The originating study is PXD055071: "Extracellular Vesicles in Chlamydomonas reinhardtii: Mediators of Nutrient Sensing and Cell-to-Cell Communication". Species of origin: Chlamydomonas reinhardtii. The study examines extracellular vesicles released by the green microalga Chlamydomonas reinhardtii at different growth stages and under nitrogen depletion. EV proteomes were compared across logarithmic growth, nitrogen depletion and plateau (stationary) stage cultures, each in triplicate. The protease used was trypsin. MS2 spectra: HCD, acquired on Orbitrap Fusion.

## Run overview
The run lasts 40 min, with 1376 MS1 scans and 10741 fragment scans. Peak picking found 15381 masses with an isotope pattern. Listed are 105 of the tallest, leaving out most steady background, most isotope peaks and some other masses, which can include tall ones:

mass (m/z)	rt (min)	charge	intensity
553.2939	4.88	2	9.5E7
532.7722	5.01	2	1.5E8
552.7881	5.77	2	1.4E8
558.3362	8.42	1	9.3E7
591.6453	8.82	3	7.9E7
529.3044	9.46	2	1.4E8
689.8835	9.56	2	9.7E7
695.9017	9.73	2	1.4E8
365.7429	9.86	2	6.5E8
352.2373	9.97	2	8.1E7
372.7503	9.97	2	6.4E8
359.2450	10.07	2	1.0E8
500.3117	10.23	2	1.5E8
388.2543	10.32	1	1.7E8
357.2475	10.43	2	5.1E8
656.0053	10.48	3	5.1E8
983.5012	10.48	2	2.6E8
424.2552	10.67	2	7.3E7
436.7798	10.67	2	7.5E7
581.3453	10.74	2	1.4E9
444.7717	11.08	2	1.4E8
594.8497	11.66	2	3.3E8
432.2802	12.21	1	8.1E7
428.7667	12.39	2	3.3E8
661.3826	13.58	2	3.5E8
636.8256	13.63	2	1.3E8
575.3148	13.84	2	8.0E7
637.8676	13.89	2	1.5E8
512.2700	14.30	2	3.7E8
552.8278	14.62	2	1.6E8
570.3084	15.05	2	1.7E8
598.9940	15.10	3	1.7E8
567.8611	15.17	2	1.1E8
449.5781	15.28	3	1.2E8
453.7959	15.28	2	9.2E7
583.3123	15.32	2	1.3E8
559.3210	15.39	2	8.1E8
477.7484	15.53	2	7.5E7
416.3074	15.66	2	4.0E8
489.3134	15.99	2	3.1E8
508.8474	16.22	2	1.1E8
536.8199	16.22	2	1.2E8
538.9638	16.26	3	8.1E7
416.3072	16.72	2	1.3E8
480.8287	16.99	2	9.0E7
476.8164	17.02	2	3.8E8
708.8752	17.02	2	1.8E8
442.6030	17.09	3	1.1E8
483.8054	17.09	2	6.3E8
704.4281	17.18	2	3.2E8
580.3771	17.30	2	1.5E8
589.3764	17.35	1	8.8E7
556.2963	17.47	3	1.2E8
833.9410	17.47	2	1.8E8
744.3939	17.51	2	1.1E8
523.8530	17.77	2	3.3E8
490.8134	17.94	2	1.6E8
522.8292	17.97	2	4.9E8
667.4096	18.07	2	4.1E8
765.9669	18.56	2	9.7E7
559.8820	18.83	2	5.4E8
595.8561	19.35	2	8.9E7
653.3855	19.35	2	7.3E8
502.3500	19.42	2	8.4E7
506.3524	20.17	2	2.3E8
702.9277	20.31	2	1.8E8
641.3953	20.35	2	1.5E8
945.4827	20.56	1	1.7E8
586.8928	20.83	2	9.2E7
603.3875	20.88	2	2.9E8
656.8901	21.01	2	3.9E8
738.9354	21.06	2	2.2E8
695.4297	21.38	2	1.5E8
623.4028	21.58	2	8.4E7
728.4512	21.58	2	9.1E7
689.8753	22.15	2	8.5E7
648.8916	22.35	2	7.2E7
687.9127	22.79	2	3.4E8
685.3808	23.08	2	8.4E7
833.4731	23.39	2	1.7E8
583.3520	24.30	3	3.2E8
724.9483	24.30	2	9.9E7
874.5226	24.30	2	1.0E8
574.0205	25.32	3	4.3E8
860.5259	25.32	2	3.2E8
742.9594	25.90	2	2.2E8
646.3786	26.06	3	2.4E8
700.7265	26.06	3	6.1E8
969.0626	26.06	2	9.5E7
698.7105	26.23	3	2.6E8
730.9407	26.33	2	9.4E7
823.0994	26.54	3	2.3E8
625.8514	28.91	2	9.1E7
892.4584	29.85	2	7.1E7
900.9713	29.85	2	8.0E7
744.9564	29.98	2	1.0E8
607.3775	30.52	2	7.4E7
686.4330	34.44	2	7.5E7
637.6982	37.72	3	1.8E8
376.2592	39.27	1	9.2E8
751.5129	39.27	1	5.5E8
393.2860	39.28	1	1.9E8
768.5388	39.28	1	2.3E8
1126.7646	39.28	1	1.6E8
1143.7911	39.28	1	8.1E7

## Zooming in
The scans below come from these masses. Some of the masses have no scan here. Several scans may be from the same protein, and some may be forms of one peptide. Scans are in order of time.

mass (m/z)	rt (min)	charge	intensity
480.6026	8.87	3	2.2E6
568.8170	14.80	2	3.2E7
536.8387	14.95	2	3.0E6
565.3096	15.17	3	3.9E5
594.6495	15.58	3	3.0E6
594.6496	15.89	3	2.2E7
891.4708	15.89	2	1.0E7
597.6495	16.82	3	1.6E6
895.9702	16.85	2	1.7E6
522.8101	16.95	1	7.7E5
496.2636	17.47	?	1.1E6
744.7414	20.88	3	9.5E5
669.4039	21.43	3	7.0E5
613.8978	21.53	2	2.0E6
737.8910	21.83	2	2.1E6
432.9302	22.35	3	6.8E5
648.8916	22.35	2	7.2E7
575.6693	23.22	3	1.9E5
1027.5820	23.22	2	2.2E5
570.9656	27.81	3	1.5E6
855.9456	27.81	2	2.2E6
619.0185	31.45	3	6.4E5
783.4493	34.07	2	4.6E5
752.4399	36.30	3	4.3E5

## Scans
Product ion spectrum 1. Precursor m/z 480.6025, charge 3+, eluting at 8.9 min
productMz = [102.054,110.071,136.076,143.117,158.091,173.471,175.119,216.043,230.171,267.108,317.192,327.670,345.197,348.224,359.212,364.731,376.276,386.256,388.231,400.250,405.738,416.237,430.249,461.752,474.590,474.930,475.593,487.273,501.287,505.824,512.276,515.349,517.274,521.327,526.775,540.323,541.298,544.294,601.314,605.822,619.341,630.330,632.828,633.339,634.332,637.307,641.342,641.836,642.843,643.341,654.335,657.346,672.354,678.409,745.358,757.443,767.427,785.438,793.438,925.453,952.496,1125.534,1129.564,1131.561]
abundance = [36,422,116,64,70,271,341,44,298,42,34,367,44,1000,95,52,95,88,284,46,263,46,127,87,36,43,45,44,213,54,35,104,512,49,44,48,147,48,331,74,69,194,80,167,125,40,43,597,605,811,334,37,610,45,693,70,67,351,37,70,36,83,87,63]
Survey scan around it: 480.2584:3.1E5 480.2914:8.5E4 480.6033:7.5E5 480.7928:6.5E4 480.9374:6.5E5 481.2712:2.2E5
Best match: [+229.1629]-EAAEDYK[+229.1629]R (0.98)
Interpreted peaks: {"348.224": "y3(2+)", "745.358": "b5", "175.119": "y1", "230.171": "cleaved tag", "405.738": "y4(2+)", "501.287": "b3", "630.330": "b4", "633.339": "b7(2+)", "541.298": "y7(2+)", "430.249": "b2", "136.076": "imm. Y", "515.349": "y2-17", "359.212": "b1", "158.091": "y1-17", "678.409": "y3-17", "474.930": "p-17(3+)", "793.438": "y4-17", "102.054": "imm. E"}

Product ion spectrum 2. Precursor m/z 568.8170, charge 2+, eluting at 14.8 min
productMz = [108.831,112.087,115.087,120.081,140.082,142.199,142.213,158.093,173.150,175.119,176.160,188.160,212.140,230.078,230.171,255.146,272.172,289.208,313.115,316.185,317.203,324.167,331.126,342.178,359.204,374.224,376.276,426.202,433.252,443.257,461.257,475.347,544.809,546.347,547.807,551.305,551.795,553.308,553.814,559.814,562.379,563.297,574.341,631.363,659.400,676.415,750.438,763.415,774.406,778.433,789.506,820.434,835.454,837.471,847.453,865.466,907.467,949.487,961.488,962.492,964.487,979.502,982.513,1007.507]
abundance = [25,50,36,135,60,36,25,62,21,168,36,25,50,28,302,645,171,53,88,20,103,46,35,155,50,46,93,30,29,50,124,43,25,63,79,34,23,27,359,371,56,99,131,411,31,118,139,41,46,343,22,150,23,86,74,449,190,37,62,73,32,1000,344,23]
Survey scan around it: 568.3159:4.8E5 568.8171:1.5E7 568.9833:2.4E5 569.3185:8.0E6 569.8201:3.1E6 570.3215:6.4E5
Best match: [+229.1629]-SGSLGFSPR (0.99)
Interpreted peaks: {"255.146": "y2-17", "865.466": "b7", "631.363": "b5", "559.814": "p-18(2+)", "778.433": "b6", "230.171": "cleaved tag", "272.172": "y2", "175.119": "y1", "342.178": "y3-17", "820.434": "y8", "750.438": "a6", "120.081": "imm. F", "574.341": "b4", "461.257": "b3", "317.203": "b1", "563.297": "y5", "837.471": "a7", "847.453": "b7-18", "546.347": "a4", "158.093": "y1-17", "289.208": "a1", "359.204": "y3", "112.087": "imm. R-17", "374.224": "b2", "763.415": "y7"}

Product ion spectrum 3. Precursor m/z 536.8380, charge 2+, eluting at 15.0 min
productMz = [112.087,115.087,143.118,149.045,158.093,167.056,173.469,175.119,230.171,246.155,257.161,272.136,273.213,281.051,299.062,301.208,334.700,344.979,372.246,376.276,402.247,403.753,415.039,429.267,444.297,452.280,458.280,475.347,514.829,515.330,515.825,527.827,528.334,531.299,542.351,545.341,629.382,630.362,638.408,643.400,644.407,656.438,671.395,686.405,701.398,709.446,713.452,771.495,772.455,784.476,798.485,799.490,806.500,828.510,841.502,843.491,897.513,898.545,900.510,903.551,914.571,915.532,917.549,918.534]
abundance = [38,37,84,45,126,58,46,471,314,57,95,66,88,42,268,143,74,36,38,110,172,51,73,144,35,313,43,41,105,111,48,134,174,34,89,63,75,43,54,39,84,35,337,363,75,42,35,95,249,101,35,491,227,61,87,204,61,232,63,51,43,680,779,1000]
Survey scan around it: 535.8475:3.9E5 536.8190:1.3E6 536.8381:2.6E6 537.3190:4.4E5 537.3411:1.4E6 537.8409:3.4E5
Best match: [+229.1629]-AQVTGLVR (0.95)
Interpreted peaks: {"799.490": "b6", "175.119": "y1", "686.405": "b5", "230.171": "cleaved tag", "898.545": "b7", "528.334": "b3", "429.267": "b2", "301.208": "b1", "527.827": "p-18(2+)", "158.093": "y1-17", "771.495": "a6", "257.161": "y2-17", "273.213": "a1", "644.407": "y6", "629.382": "b4", "545.341": "y5", "112.087": "imm. R-17", "444.297": "y4"}

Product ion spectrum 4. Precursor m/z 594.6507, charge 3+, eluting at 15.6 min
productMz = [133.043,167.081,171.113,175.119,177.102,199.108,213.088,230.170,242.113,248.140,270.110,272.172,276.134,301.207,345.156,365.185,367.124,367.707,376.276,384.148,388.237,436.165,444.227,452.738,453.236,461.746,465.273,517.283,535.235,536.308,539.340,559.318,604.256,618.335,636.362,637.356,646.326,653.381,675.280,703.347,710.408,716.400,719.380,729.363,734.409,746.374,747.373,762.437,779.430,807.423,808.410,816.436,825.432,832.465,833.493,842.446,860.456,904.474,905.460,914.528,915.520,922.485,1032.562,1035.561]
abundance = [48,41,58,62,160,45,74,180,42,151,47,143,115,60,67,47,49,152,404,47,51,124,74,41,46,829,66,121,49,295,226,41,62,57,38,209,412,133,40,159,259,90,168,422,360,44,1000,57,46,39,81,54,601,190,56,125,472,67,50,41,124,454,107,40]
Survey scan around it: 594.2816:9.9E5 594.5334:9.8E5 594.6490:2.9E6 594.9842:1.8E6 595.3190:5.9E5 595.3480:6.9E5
Best match: [+229.1629]-ASEETLPN[+0.9840]GNYK[+229.1629] (0.90)
Interpreted peaks: {"747.373": "b5", "461.746": "y6(2+)", "825.432": "y5", "860.456": "b6", "922.485": "y6", "729.363": "b5-18", "646.326": "b4", "376.276": "y1", "710.408": "y4", "539.340": "y2", "832.465": "a6", "230.170": "cleaved tag", "719.380": "a5", "653.381": "y3", "842.446": "b6-18", "517.283": "b3", "808.410": "y5-17", "213.088": "int(PN[+0.9840])", "301.207": "b1", "618.335": "a4", "388.237": "b2", "905.460": "y6-17", "270.110": "int(PN[+0.9840]G)", "453.236": "y6-17(2+)", "1035.561": "y7", "636.362": "y3-17"}

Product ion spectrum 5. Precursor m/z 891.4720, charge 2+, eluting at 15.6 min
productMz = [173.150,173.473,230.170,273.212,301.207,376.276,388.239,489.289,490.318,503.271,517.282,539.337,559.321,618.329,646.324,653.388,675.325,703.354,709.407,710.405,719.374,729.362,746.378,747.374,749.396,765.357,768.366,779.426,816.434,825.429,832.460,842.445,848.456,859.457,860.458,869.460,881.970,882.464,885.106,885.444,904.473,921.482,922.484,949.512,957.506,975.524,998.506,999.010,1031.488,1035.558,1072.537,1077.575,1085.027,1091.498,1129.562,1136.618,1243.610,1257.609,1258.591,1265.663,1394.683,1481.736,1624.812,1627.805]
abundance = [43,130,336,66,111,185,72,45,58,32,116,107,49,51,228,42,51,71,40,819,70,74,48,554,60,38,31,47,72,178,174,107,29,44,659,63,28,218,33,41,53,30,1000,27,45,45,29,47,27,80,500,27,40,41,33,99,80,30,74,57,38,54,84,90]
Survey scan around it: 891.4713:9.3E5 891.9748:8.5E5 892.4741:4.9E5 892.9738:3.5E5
Same neutral mass as scan 4, in a different charge state and at about the same time. Recurring here: scan 4's b6, y1, y2, y3, y4, y5, y6 and y7.
Best match: [+229.1629]-ASEETLPN[+0.9840]GNYK[+229.1629] (0.99)
Interpreted peaks: {"922.484": "y6", "710.405": "y4", "860.458": "b6", "747.374": "b5", "1072.537": "b8", "230.170": "cleaved tag", "646.324": "b4", "882.464": "p-18(2+)", "376.276": "y1", "825.429": "y5", "832.460": "a6", "517.282": "b3", "301.207": "b1", "539.337": "y2", "842.445": "b6-18", "1136.618": "y8", "1243.610": "b10", "1035.558": "y7", "729.362": "b5-18", "388.239": "b2", "719.374": "a5", "273.212": "a1", "1265.663": "y9", "1481.736": "y11", "618.329": "a4", "489.289": "a3", "957.506": "b7", "653.388": "y3", "1129.562": "b9"}

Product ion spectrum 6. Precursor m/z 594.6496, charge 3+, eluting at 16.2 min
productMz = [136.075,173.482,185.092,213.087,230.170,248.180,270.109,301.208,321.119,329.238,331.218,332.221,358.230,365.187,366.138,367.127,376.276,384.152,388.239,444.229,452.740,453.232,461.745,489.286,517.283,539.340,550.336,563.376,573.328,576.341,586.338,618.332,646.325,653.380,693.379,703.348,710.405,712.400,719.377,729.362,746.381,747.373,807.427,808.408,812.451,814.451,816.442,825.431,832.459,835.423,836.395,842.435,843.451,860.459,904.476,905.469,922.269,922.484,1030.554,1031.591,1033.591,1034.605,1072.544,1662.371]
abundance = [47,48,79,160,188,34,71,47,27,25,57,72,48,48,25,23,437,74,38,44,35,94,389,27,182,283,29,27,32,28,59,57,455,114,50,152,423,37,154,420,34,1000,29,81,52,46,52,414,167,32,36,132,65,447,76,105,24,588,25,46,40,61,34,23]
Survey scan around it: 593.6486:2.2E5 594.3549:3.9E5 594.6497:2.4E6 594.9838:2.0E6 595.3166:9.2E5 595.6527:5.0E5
The same neutral mass as scan 5, in a different charge state. The peaks in common include that scan's b6, b8, y1, y2, y3, y4, y5 and y6.
Best match: [+229.1629]-ASEETLPN[+0.9840]GNYK[+229.1629] (0.99)
Interpreted peaks: {"747.373": "b5", "922.484": "y6", "646.325": "b4", "860.459": "b6", "376.276": "y1", "710.405": "y4", "729.362": "b5-18", "825.431": "y5", "461.745": "y6(2+)", "539.340": "y2", "230.170": "cleaved tag", "517.283": "b3", "832.459": "a6", "213.087": "int(PN[+0.9840])", "719.377": "a5", "653.380": "y3", "453.232": "y6-17(2+)", "808.408": "y5-17", "185.092": "int(PN[+0.9840]-28)", "384.152": "int(PN[+0.9840]GN)", "270.109": "int(PN[+0.9840]G)", "618.332": "a4", "693.379": "y4-17", "301.208": "b1", "136.075": "imm. Y", "388.239": "b2", "1072.544": "b8", "489.286": "a3"}

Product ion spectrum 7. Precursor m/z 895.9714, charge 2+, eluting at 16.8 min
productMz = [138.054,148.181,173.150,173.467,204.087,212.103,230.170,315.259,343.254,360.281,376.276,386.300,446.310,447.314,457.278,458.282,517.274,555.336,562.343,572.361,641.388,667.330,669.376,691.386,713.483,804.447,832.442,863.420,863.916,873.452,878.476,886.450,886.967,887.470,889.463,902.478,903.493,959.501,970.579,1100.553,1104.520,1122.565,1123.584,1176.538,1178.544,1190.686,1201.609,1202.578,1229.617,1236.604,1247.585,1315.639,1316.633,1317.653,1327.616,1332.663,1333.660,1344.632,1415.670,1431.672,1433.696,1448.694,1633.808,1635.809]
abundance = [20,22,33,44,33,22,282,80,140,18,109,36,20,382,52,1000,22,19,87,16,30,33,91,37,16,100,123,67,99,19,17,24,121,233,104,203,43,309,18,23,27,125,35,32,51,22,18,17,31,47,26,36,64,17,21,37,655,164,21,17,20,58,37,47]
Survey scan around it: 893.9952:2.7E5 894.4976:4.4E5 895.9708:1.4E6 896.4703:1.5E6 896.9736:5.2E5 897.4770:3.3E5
Best match: [+229.1629]-LDPNYGPNEDAK[+229.1629] (0.99)
Interpreted peaks: {"458.282": "b2", "1333.660": "y10", "447.314": "y2", "959.501": "y7", "230.170": "cleaved tag", "887.470": "p-18(2+) iso1", "902.478": "y6", "1344.632": "b10", "343.254": "b1", "1122.565": "y8", "832.442": "b5", "886.967": "p-18(2+)", "376.276": "y1", "889.463": "b6", "804.447": "a5", "669.376": "b4", "562.343": "y3", "315.259": "a1", "1316.633": "y10-17", "1448.694": "y11", "1236.604": "y9", "691.386": "y4", "1315.639": "y10-18", "667.330": "y10(2+)", "1100.553": "b8", "212.103": "int(PN)", "1415.670": "b11", "555.336": "b3", "1431.672": "y11-17"}

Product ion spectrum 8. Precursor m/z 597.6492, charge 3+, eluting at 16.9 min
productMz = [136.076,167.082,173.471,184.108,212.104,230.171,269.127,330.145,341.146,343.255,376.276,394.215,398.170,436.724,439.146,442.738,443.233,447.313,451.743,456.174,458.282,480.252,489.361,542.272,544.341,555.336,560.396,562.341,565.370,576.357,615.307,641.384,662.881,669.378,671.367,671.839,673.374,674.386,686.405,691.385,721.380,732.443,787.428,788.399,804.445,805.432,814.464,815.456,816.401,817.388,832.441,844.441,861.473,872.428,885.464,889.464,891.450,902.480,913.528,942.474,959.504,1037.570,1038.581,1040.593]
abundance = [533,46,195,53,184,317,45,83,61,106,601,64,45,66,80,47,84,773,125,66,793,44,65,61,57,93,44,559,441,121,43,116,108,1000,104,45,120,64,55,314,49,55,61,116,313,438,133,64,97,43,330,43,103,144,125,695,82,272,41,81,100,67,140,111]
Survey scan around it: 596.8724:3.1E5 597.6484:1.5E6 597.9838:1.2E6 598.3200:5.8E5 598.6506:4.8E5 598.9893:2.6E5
The same neutral mass as scan 7, in a different charge state and at about the same time. Shared peaks include that scan's b5, b6, y1, y2, y3, y4, y6 and y7.
Best match: [+229.1629]-LDPNYGPNEDAK[+229.1629] (0.99)
Interpreted peaks: {"669.378": "b4", "458.282": "b2", "447.313": "y2", "889.464": "b6", "376.276": "y1", "562.341": "y3", "136.076": "imm. Y", "805.432": "y5", "832.441": "b5", "230.171": "cleaved tag", "691.385": "y4", "804.445": "a5", "902.480": "y6", "212.104": "int(PN)", "872.428": "b6-17", "451.743": "y6(2+)", "673.374": "y4-18", "641.384": "a4", "788.399": "y5-17", "343.255": "b1", "861.473": "a6", "959.504": "y7", "555.336": "b3", "443.233": "y6-17(2+)", "942.474": "y7-17", "456.174": "int(PNED)", "394.215": "y5-18(2+)", "341.146": "int(PNE)", "184.108": "int(PN-28)", "442.738": "y6-18(2+)", "269.127": "int(GPN)", "398.170": "int(GPNE)", "480.252": "y7(2+)"}

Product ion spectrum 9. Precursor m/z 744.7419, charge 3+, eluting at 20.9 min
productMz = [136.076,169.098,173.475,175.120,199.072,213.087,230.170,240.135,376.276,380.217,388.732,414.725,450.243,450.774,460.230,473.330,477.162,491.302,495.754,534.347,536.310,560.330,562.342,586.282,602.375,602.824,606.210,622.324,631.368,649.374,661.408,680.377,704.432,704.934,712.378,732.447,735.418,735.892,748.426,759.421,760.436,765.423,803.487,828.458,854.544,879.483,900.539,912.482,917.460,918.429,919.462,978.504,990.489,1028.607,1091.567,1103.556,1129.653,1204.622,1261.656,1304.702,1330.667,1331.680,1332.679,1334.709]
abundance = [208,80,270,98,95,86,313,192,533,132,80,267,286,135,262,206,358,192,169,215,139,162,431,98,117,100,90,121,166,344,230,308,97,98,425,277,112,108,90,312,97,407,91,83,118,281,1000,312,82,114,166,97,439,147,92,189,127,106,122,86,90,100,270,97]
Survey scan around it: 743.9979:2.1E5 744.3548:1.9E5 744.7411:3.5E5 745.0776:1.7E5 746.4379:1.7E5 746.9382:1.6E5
Best match: [+229.1629]-TTQAQC[+57.0215]ALTGAPAAVADK[+229.1629] (0.99)
Interpreted peaks: {"900.539": "y7", "376.276": "y1", "990.489": "b7", "562.342": "y3", "230.170": "cleaved tag", "759.421": "b5", "732.447": "y5", "1332.679": "b11", "661.408": "y4", "240.135": "int(APA)", "491.302": "y2", "1103.556": "b8", "631.368": "b4", "919.462": "b6", "560.330": "b3", "1028.607": "y9", "450.774": "y7(2+)", "1129.653": "y10", "1261.656": "b10", "1204.622": "b9", "803.487": "y6", "169.098": "int(AP)"}

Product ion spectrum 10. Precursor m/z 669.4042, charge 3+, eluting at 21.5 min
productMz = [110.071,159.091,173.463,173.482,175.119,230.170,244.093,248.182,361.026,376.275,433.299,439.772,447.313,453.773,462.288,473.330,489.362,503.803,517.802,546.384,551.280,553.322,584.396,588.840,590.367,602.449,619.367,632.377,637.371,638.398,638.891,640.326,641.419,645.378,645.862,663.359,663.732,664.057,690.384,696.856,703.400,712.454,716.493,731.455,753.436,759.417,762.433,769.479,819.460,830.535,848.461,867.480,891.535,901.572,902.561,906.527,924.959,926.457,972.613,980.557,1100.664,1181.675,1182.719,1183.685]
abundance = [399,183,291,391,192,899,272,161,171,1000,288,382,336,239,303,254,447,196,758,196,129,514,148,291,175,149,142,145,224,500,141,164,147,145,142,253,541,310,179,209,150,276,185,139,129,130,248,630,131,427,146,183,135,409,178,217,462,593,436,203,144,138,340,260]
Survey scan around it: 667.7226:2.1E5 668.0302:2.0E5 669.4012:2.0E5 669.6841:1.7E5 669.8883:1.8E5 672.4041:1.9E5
Best match: [+229.1629]-AVAIGAGHQAANNLLK[+229.1629] (0.99)
Interpreted peaks: {"376.275": "y1", "230.170": "cleaved tag", "517.802": "b9(2+)", "769.479": "b7", "663.732": "p-17(3+)", "553.322": "b10(2+)", "489.362": "y2", "972.613": "y7", "830.535": "y5", "901.572": "y6", "110.071": "imm. H", "588.840": "b11(2+)", "712.454": "b6", "453.773": "b8(2+)", "906.527": "b8", "716.493": "y4", "703.400": "y12-17(2+)", "602.449": "y3", "584.396": "b4", "641.419": "b5", "1100.664": "y8", "645.862": "b12(2+)", "619.367": "y9(2+)", "759.417": "b14(2+)"}

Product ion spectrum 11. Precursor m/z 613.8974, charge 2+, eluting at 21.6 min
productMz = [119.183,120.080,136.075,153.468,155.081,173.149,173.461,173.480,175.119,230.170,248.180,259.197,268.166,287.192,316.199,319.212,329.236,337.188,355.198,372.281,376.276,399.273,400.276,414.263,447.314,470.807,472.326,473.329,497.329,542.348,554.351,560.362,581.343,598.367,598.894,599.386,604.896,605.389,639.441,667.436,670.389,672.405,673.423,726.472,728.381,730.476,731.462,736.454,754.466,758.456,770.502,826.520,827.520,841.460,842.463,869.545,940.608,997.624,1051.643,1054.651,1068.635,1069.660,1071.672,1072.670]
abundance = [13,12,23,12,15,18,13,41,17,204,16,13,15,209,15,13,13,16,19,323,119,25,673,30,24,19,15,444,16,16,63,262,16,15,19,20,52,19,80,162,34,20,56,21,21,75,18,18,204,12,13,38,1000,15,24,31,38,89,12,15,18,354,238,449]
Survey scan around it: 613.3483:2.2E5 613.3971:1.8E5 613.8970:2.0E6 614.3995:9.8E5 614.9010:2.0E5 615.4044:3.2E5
Best match: [+229.1629]-GLPGISPK[+229.1629] (0.99)
Interpreted peaks: {"827.520": "y6", "400.276": "b2", "473.329": "y2", "372.281": "a2", "560.362": "y3", "287.192": "b1", "754.466": "b6", "230.170": "cleaved tag", "667.436": "b5", "376.276": "y1", "639.441": "a5", "554.351": "b4", "604.896": "p-18(2+)", "940.608": "y7", "414.263": "y6(2+)", "726.472": "a6", "355.198": "int(PGIS)", "605.389": "p-17(2+)", "470.807": "y7(2+)", "736.454": "b6-18", "497.329": "b3", "542.348": "y3-18", "155.081": "int(PG)", "268.166": "int(LPG)", "259.197": "a1"}

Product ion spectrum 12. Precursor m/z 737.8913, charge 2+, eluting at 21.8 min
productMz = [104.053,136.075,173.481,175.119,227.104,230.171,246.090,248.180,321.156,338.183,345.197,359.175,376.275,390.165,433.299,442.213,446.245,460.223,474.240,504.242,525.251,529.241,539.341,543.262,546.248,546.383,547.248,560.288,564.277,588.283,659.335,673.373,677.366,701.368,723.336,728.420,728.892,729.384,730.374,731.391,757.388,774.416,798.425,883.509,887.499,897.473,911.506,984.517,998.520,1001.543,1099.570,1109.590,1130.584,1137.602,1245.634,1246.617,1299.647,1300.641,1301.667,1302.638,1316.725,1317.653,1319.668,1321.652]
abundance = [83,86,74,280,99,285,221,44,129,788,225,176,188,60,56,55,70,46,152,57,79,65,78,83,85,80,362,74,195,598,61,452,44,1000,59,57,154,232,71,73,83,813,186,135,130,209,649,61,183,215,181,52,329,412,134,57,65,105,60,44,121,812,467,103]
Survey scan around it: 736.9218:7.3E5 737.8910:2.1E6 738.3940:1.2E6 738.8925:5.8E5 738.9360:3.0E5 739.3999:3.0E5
Best match: [+229.1629]-DENIPLPEYR (0.99)
Interpreted peaks: {"701.368": "b4", "774.416": "y6", "338.183": "y2", "911.506": "b6", "588.283": "b3", "673.373": "a4", "1137.602": "b8", "547.248": "y4-17", "1130.584": "y9", "230.171": "cleaved tag", "175.119": "y1", "729.384": "p-17(2+)", "345.197": "b1", "1001.543": "y8", "564.277": "y4", "798.425": "b5", "728.892": "p-18(2+)", "474.240": "b2", "883.509": "a6", "887.499": "y7", "321.156": "y2-17", "227.104": "int(PE)", "136.075": "imm. Y", "757.388": "y6-17", "560.288": "a3", "446.245": "a2", "984.517": "y8-17", "390.165": "int(PEY)", "677.366": "y5"}

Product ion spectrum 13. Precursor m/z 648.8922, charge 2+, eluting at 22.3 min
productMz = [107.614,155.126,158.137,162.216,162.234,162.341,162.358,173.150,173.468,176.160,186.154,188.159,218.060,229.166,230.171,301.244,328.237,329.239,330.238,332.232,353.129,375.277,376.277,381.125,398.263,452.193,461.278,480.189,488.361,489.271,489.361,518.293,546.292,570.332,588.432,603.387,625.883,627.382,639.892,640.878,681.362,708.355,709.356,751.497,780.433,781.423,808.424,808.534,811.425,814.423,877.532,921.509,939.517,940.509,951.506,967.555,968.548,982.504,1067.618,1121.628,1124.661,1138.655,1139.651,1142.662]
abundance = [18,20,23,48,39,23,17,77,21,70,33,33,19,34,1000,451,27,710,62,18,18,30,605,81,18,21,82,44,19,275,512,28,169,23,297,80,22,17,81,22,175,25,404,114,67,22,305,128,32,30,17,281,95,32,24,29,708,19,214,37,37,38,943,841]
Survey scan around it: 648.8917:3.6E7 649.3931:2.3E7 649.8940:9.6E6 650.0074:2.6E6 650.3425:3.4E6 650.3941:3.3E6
Best match: [+229.1629]-VC[+57.0215]GYVLK[+229.1629] (0.99)
Interpreted peaks: {"230.171": "cleaved tag", "329.239": "b1", "968.548": "y6", "376.277": "y1", "489.361": "y2", "301.244": "a1", "709.356": "b4", "808.424": "b5", "588.432": "y3", "921.509": "b6", "489.271": "b2", "681.362": "a4", "546.292": "b3", "751.497": "y4", "461.278": "a2", "639.892": "p-18(2+)", "381.125": "int(C[+57.0215]GY)", "780.433": "a5", "480.189": "int(C[+57.0215]GYV)", "518.293": "a3", "218.060": "int(C[+57.0215]G)"}

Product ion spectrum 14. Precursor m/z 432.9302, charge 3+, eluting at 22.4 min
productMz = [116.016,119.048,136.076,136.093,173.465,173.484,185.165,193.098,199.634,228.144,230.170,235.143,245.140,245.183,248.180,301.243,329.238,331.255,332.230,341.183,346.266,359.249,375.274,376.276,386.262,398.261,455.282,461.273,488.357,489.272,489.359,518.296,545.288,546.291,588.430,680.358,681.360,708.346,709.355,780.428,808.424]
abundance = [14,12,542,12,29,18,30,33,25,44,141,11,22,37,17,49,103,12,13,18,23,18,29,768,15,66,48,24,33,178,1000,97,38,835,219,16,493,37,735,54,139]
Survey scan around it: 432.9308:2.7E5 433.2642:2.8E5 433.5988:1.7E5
The same neutral mass as scan 13, at another charge and at about the same time. The peaks in common include scan 13's b1, b2, b3, b4, b5, y1, y2 and y3.
Best match: [+229.1629]-VC[+57.0215]GYVLK[+229.1629] (0.99)
Interpreted peaks: {"489.359": "y2", "546.291": "b3", "376.276": "y1", "709.355": "b4", "136.076": "imm. Y", "681.360": "a4", "588.430": "y3", "489.272": "b2", "230.170": "cleaved tag", "808.424": "b5", "329.238": "b1", "518.296": "a3", "780.428": "a5", "301.243": "a1", "245.183": "y2(2+)", "461.273": "a2", "359.249": "y1-17"}

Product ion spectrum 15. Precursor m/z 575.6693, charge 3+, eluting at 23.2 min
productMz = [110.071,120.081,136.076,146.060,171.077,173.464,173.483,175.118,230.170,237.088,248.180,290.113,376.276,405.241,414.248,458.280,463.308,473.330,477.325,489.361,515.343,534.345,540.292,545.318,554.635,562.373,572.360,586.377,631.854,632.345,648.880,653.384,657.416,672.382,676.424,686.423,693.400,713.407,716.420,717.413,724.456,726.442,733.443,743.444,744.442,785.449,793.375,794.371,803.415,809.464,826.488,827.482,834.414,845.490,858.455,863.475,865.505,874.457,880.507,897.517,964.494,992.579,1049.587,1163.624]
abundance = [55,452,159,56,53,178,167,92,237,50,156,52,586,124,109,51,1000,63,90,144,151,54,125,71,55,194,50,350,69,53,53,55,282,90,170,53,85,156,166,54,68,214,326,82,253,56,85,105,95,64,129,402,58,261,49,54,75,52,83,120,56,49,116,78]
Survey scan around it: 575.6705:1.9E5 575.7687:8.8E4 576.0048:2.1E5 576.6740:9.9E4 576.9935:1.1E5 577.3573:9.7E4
Best match: [+229.1629]-ATIAASTFGNVSK[+229.1629] (0.99)
Interpreted peaks: {"463.308": "y2", "376.276": "y1", "120.081": "imm. F", "827.482": "b7-18", "586.377": "b4", "733.443": "y5", "657.416": "b5", "845.490": "b7", "744.442": "b6", "230.170": "cleaved tag", "726.442": "b6-18", "562.373": "y3", "676.424": "y4", "716.420": "y5-17", "515.343": "b3", "1049.587": "b9", "880.507": "y6", "1163.624": "b10", "653.384": "y11-18(2+)", "863.475": "y6-17", "992.579": "b8"}

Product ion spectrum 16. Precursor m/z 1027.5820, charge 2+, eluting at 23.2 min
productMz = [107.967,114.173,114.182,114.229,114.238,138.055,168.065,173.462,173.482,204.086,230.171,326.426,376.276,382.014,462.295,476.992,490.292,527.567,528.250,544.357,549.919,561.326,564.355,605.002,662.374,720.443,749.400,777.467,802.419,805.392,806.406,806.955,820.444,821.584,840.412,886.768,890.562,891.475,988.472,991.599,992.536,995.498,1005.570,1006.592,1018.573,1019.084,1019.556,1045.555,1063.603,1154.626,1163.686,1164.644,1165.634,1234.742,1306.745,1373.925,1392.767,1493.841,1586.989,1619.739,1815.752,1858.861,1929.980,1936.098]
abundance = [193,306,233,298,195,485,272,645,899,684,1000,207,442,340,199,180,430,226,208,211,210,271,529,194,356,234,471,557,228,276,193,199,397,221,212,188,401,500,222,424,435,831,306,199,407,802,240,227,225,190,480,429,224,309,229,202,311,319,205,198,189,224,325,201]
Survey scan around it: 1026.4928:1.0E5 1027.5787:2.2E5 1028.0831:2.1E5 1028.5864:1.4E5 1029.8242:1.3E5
Best match: [+229.1629]-PYATSAATATLGGVSTK[+229.1629] (0.99)
Interpreted peaks: {"230.171": "cleaved tag", "1019.084": "p-17(2+)", "777.467": "y6", "564.355": "y3", "891.475": "b7", "1163.686": "y10", "749.400": "b5", "376.276": "y1", "992.536": "b8", "490.292": "b2", "991.599": "y8", "1018.573": "p-18(2+)", "890.562": "y7", "820.444": "b6", "662.374": "b4", "1493.841": "y14", "1392.767": "y13", "1234.742": "y11", "561.326": "b3", "720.443": "y5", "802.419": "b6-18", "1045.555": "b9-18", "462.295": "a2"}

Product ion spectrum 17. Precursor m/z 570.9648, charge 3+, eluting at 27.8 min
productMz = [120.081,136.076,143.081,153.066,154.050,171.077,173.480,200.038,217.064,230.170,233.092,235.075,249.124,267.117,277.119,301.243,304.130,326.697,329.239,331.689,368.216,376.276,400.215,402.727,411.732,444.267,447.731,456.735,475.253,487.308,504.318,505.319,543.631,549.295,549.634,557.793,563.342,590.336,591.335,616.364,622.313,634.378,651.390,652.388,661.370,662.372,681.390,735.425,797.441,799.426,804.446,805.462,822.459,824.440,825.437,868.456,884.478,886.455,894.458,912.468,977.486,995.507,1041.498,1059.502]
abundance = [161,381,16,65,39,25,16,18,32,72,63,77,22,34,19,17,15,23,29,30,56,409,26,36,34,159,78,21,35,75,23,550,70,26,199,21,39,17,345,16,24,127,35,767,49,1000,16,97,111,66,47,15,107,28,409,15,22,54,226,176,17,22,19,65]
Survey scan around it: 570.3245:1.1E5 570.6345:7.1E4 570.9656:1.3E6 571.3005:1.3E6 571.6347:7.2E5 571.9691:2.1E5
Best match: [+229.1629]-VDFAYSM[+15.9949]FEK[+229.1629] (0.99)
Interpreted peaks: {"662.372": "b4", "652.388": "y3", "505.319": "y2", "376.276": "y1", "825.437": "b5", "136.076": "imm. Y", "591.335": "b3", "894.458": "b6-18", "549.634": "p-64(3+)", "912.468": "b6", "120.081": "imm. F", "444.267": "b2", "634.378": "y3-18", "797.441": "a5", "822.459": "y5-64", "735.425": "y4-64", "235.075": "int(SM[+15.9949])", "487.308": "y2-18", "230.170": "cleaved tag", "799.426": "y4", "1059.502": "b7", "368.216": "y4-64(2+)", "886.455": "y5", "563.342": "a3", "217.064": "int(SM[+15.9949]-18)", "329.239": "b1", "400.215": "y4(2+)", "326.697": "y3(2+)", "995.507": "b7-64", "884.478": "a6", "249.124": "int(FE-28)", "277.119": "int(FE)", "1041.498": "b7-18", "301.243": "a1"}

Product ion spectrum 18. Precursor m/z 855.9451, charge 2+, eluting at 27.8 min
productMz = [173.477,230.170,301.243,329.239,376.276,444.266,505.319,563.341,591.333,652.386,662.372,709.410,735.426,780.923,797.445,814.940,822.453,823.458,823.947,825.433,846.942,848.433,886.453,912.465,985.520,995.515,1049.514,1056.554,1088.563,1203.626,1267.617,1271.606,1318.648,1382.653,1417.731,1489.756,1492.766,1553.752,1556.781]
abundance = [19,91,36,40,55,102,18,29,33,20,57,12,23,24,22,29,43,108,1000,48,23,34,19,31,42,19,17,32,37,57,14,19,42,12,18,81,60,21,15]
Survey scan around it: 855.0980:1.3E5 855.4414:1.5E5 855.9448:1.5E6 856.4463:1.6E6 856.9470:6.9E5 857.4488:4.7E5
The same neutral mass as scan 17, in a different charge state and at about the same time. Shared peaks include scan 17's b3, b4, b5, b6, y1, y2, y3 and y5.
Best match: [+229.1629]-VDFAYSM[+15.9949]FEK[+229.1629] (0.99)
Interpreted peaks: {"823.947": "p-64(2+)", "444.266": "b2", "230.170": "cleaved tag", "1203.626": "y8-64", "662.372": "b4", "376.276": "y1", "825.433": "b5", "822.453": "y5-64", "985.520": "y6-64", "1318.648": "y9-64", "329.239": "b1", "301.243": "a1", "591.333": "b3", "1056.554": "y7-64", "912.465": "b6", "563.341": "a3", "735.426": "y4-64", "846.942": "p-18(2+)", "652.386": "y3", "886.453": "y5", "1271.606": "b9-64", "505.319": "y2", "1049.514": "y6", "1267.617": "y8", "1382.653": "y9"}

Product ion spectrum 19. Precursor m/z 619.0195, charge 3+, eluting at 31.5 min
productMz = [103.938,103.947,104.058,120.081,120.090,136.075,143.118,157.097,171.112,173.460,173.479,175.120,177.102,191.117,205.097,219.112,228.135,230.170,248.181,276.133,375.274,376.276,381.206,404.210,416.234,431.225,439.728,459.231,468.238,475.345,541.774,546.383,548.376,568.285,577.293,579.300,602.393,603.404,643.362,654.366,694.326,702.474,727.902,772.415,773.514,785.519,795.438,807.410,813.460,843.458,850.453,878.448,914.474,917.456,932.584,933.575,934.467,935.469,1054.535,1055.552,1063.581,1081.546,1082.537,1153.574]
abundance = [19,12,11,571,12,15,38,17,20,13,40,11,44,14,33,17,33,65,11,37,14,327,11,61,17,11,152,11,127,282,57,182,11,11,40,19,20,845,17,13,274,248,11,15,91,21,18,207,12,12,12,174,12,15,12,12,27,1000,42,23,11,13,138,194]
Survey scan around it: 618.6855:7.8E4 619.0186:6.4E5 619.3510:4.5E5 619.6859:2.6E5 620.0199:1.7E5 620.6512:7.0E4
Best match: [+229.1629]-GEYDLAGFAVGAVK[+229.1629] (0.99)
Interpreted peaks: {"935.469": "b7", "603.404": "y4", "120.081": "imm. F", "376.276": "y1", "475.345": "y2", "694.326": "b4", "702.474": "y5", "807.410": "b5", "1153.574": "b9", "546.383": "y3", "878.448": "b6", "1082.537": "b8", "773.514": "y6", "230.170": "cleaved tag", "177.102": "int(GF-28)", "143.118": "int(AV-28)", "276.133": "int(AGF)", "205.097": "int(GF)", "228.135": "int(AVG)", "171.112": "int(AV)", "579.300": "b3", "416.234": "b2", "219.112": "int(FA)", "157.097": "int(VG)", "917.456": "b7-18", "136.075": "imm. Y", "191.117": "int(FA-28)", "850.453": "a6"}

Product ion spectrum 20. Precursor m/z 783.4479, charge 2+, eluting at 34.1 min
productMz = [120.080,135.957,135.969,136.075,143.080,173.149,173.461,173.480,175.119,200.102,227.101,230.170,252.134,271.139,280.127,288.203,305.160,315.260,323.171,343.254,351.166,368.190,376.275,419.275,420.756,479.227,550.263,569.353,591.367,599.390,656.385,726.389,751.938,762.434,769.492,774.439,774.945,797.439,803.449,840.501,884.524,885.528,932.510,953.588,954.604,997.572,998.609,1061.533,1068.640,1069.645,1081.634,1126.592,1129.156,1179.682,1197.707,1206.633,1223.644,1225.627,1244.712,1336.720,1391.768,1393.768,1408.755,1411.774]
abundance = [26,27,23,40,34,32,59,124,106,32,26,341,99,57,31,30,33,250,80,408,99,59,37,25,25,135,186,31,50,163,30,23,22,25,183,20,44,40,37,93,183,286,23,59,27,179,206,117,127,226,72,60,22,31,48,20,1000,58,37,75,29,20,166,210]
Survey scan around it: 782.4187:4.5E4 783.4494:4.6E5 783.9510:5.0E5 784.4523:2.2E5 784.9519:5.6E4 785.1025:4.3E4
Best match: [+229.1629]-LPESLALQYFR (0.99)
Interpreted peaks: {"1223.644": "y10", "343.254": "b1", "230.170": "cleaved tag", "315.260": "a1", "175.119": "y1", "840.501": "b6", "1081.634": "b8", "1126.592": "y9", "953.588": "b7", "774.945": "p-17(2+)", "797.439": "y6", "136.075": "imm. Y", "1244.712": "b9", "305.160": "y2-17", "569.353": "b3", "656.385": "b4", "1391.768": "b10", "120.080": "imm. F", "726.389": "y5", "1206.633": "y10-17", "774.439": "p-18(2+)"}

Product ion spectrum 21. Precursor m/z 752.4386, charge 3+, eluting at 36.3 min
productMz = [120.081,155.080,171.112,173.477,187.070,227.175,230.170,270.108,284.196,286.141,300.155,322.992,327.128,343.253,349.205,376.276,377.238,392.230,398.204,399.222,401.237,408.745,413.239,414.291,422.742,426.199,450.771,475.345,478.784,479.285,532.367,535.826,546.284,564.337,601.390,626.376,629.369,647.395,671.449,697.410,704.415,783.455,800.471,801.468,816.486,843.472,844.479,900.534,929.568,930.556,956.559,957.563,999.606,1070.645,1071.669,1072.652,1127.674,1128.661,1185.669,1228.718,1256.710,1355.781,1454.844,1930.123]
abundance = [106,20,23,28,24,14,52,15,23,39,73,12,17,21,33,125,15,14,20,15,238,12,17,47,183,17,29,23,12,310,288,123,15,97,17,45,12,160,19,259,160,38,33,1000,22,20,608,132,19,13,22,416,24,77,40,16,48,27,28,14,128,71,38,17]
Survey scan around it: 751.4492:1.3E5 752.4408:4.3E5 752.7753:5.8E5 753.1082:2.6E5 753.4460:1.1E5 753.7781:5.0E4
Best match: [+229.1629]-IAPDAFLLGEVVPGN[+0.9840]GVK[+229.1629] (0.99)
Interpreted peaks: {"801.468": "y6", "844.479": "b6", "957.563": "b7", "532.367": "y3", "697.410": "b5", "401.237": "y6(2+)", "647.395": "y4", "704.415": "y5", "900.534": "y7", "1256.710": "b10", "376.276": "y1", "120.081": "imm. F", "1070.645": "b8", "300.155": "int(LGE)", "1355.781": "b11", "230.170": "cleaved tag", "1127.674": "b9", "414.291": "b2", "626.376": "b4", "286.141": "int(GEV)", "1454.844": "b12", "450.771": "y7(2+)", "1185.669": "y10", "187.070": "int(DA)", "999.606": "y8", "284.196": "int(LLG)", "171.112": "int(LG)", "475.345": "y2", "816.486": "a6", "343.253": "b1", "155.080": "int(PG)", "929.568": "a7", "327.128": "int(PGN[+0.9840]G)", "426.199": "int(PGN[+0.9840]GV)", "413.239": "int(LLGE)", "270.108": "int(PGN[+0.9840])", "399.222": "int(LGEV)", "227.175": "int(LL)", "1228.718": "a10"}

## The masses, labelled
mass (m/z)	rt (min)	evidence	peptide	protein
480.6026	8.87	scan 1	[+229.1629]-EAAEDYK[+229.1629]R	Phospholipid-transporting ATPase (A0A2K3D560)
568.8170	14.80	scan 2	[+229.1629]-SGSLGFSPR	Uncharacterized protein (A8ID84)
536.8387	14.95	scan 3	[+229.1629]-AQVTGLVR	a variant or close relative of Phospholipid-transporting ATPase (A0A2K3D560)
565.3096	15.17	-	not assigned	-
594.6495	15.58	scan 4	[+229.1629]-ASEETLPN[+0.9840]GNYK[+229.1629]	Pherophorin domain-containing protein (A0A2K3DJV6)
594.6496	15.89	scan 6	[+229.1629]-ASEETLPN[+0.9840]GNYK[+229.1629]	Pherophorin domain-containing protein (A0A2K3DJV6)
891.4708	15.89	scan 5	[+229.1629]-ASEETLPN[+0.9840]GNYK[+229.1629]	Pherophorin domain-containing protein (A0A2K3DJV6)
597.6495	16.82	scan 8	[+229.1629]-LDPNYGPNEDAK[+229.1629]	a variant or close relative of Phospholipid-transporting ATPase (A0A2K3D560)
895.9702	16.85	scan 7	[+229.1629]-LDPNYGPNEDAK[+229.1629]	a variant or close relative of Phospholipid-transporting ATPase (A0A2K3D560)
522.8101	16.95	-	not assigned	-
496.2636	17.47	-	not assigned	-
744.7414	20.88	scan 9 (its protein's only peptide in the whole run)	[+229.1629]-TTQAQC[+57.0215]ALTGAPAAVADK[+229.1629]	Aminoacyl-transfer RNA synthetases class-II family profile domain-containing protein (A0A2K3DE58) (rests on one peptide)
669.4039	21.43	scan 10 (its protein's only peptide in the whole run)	[+229.1629]-AVAIGAGHQAANNLLK[+229.1629]	Proteasome subunit alpha type (A8ID63) (rests on one peptide)
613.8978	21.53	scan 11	[+229.1629]-GLPGISPK[+229.1629]	Phospholipid-transporting ATPase (A0A2K3D560)
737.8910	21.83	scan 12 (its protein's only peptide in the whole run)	[+229.1629]-DENIPLPEYR	30S ribosomal protein 3, chloroplastic (A8I8A3) (rests on one peptide)
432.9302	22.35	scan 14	[+229.1629]-VC[+57.0215]GYVLK[+229.1629]	Pherophorin domain-containing protein (A0A2K3DJV6)
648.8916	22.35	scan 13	[+229.1629]-VC[+57.0215]GYVLK[+229.1629]	Pherophorin domain-containing protein (A0A2K3DJV6)
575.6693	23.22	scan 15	[+229.1629]-ATIAASTFGNVSK[+229.1629]	Pherophorin domain-containing protein (A0A2K3DJV6)
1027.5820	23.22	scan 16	[+229.1629]-PYATSAATATLGGVSTK[+229.1629]	Pherophorin domain-containing protein (A0A2K3DJV6)
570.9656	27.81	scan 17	[+229.1629]-VDFAYSM[+15.9949]FEK[+229.1629]	Uncharacterized protein (A8ID84)
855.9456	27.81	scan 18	[+229.1629]-VDFAYSM[+15.9949]FEK[+229.1629]	Uncharacterized protein (A8ID84)
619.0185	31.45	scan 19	[+229.1629]-GEYDLAGFAVGAVK[+229.1629]	Phosphoribosylformylglycinamidine cyclo-ligase (A8I6R4)
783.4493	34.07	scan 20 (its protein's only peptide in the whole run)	[+229.1629]-LPESLALQYFR	Uncharacterized protein (A0A2K3D9N8) (rests on one peptide)
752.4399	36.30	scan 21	[+229.1629]-IAPDAFLLGEVVPGN[+0.9840]GVK[+229.1629]	Phosphoribosylformylglycinamidine cyclo-ligase (A8I6R4)

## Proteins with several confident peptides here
- Scans 1, 3, 7, 8 and 11: 4 peptides of Phospholipid-transporting ATPase (CHLRE_12g536000v5, A0A2K3D560) or of its close relatives.
- Scans 2, 17 and 18: 2 peptides of Uncharacterized protein (CHLRE_10g417700v5, A8ID84). These scans cover residues 11-19 and 192-201 of its 386 residues.
- Scans 4, 5, 6, 13, 14, 15 and 16: 4 peptides of Pherophorin domain-containing protein (CHLRE_07g330750v5, A0A2K3DJV6). These scans cover residues 70-81, 118-130, 685-701 and 752-758 of its 950 residues.
- Scans 19 and 21: 2 peptides of Phosphoribosylformylglycinamidine cyclo-ligase (CHLRE_07g318750v5, A8I6R4). These scans cover residues 185-198 and 354-371 of its 373 residues.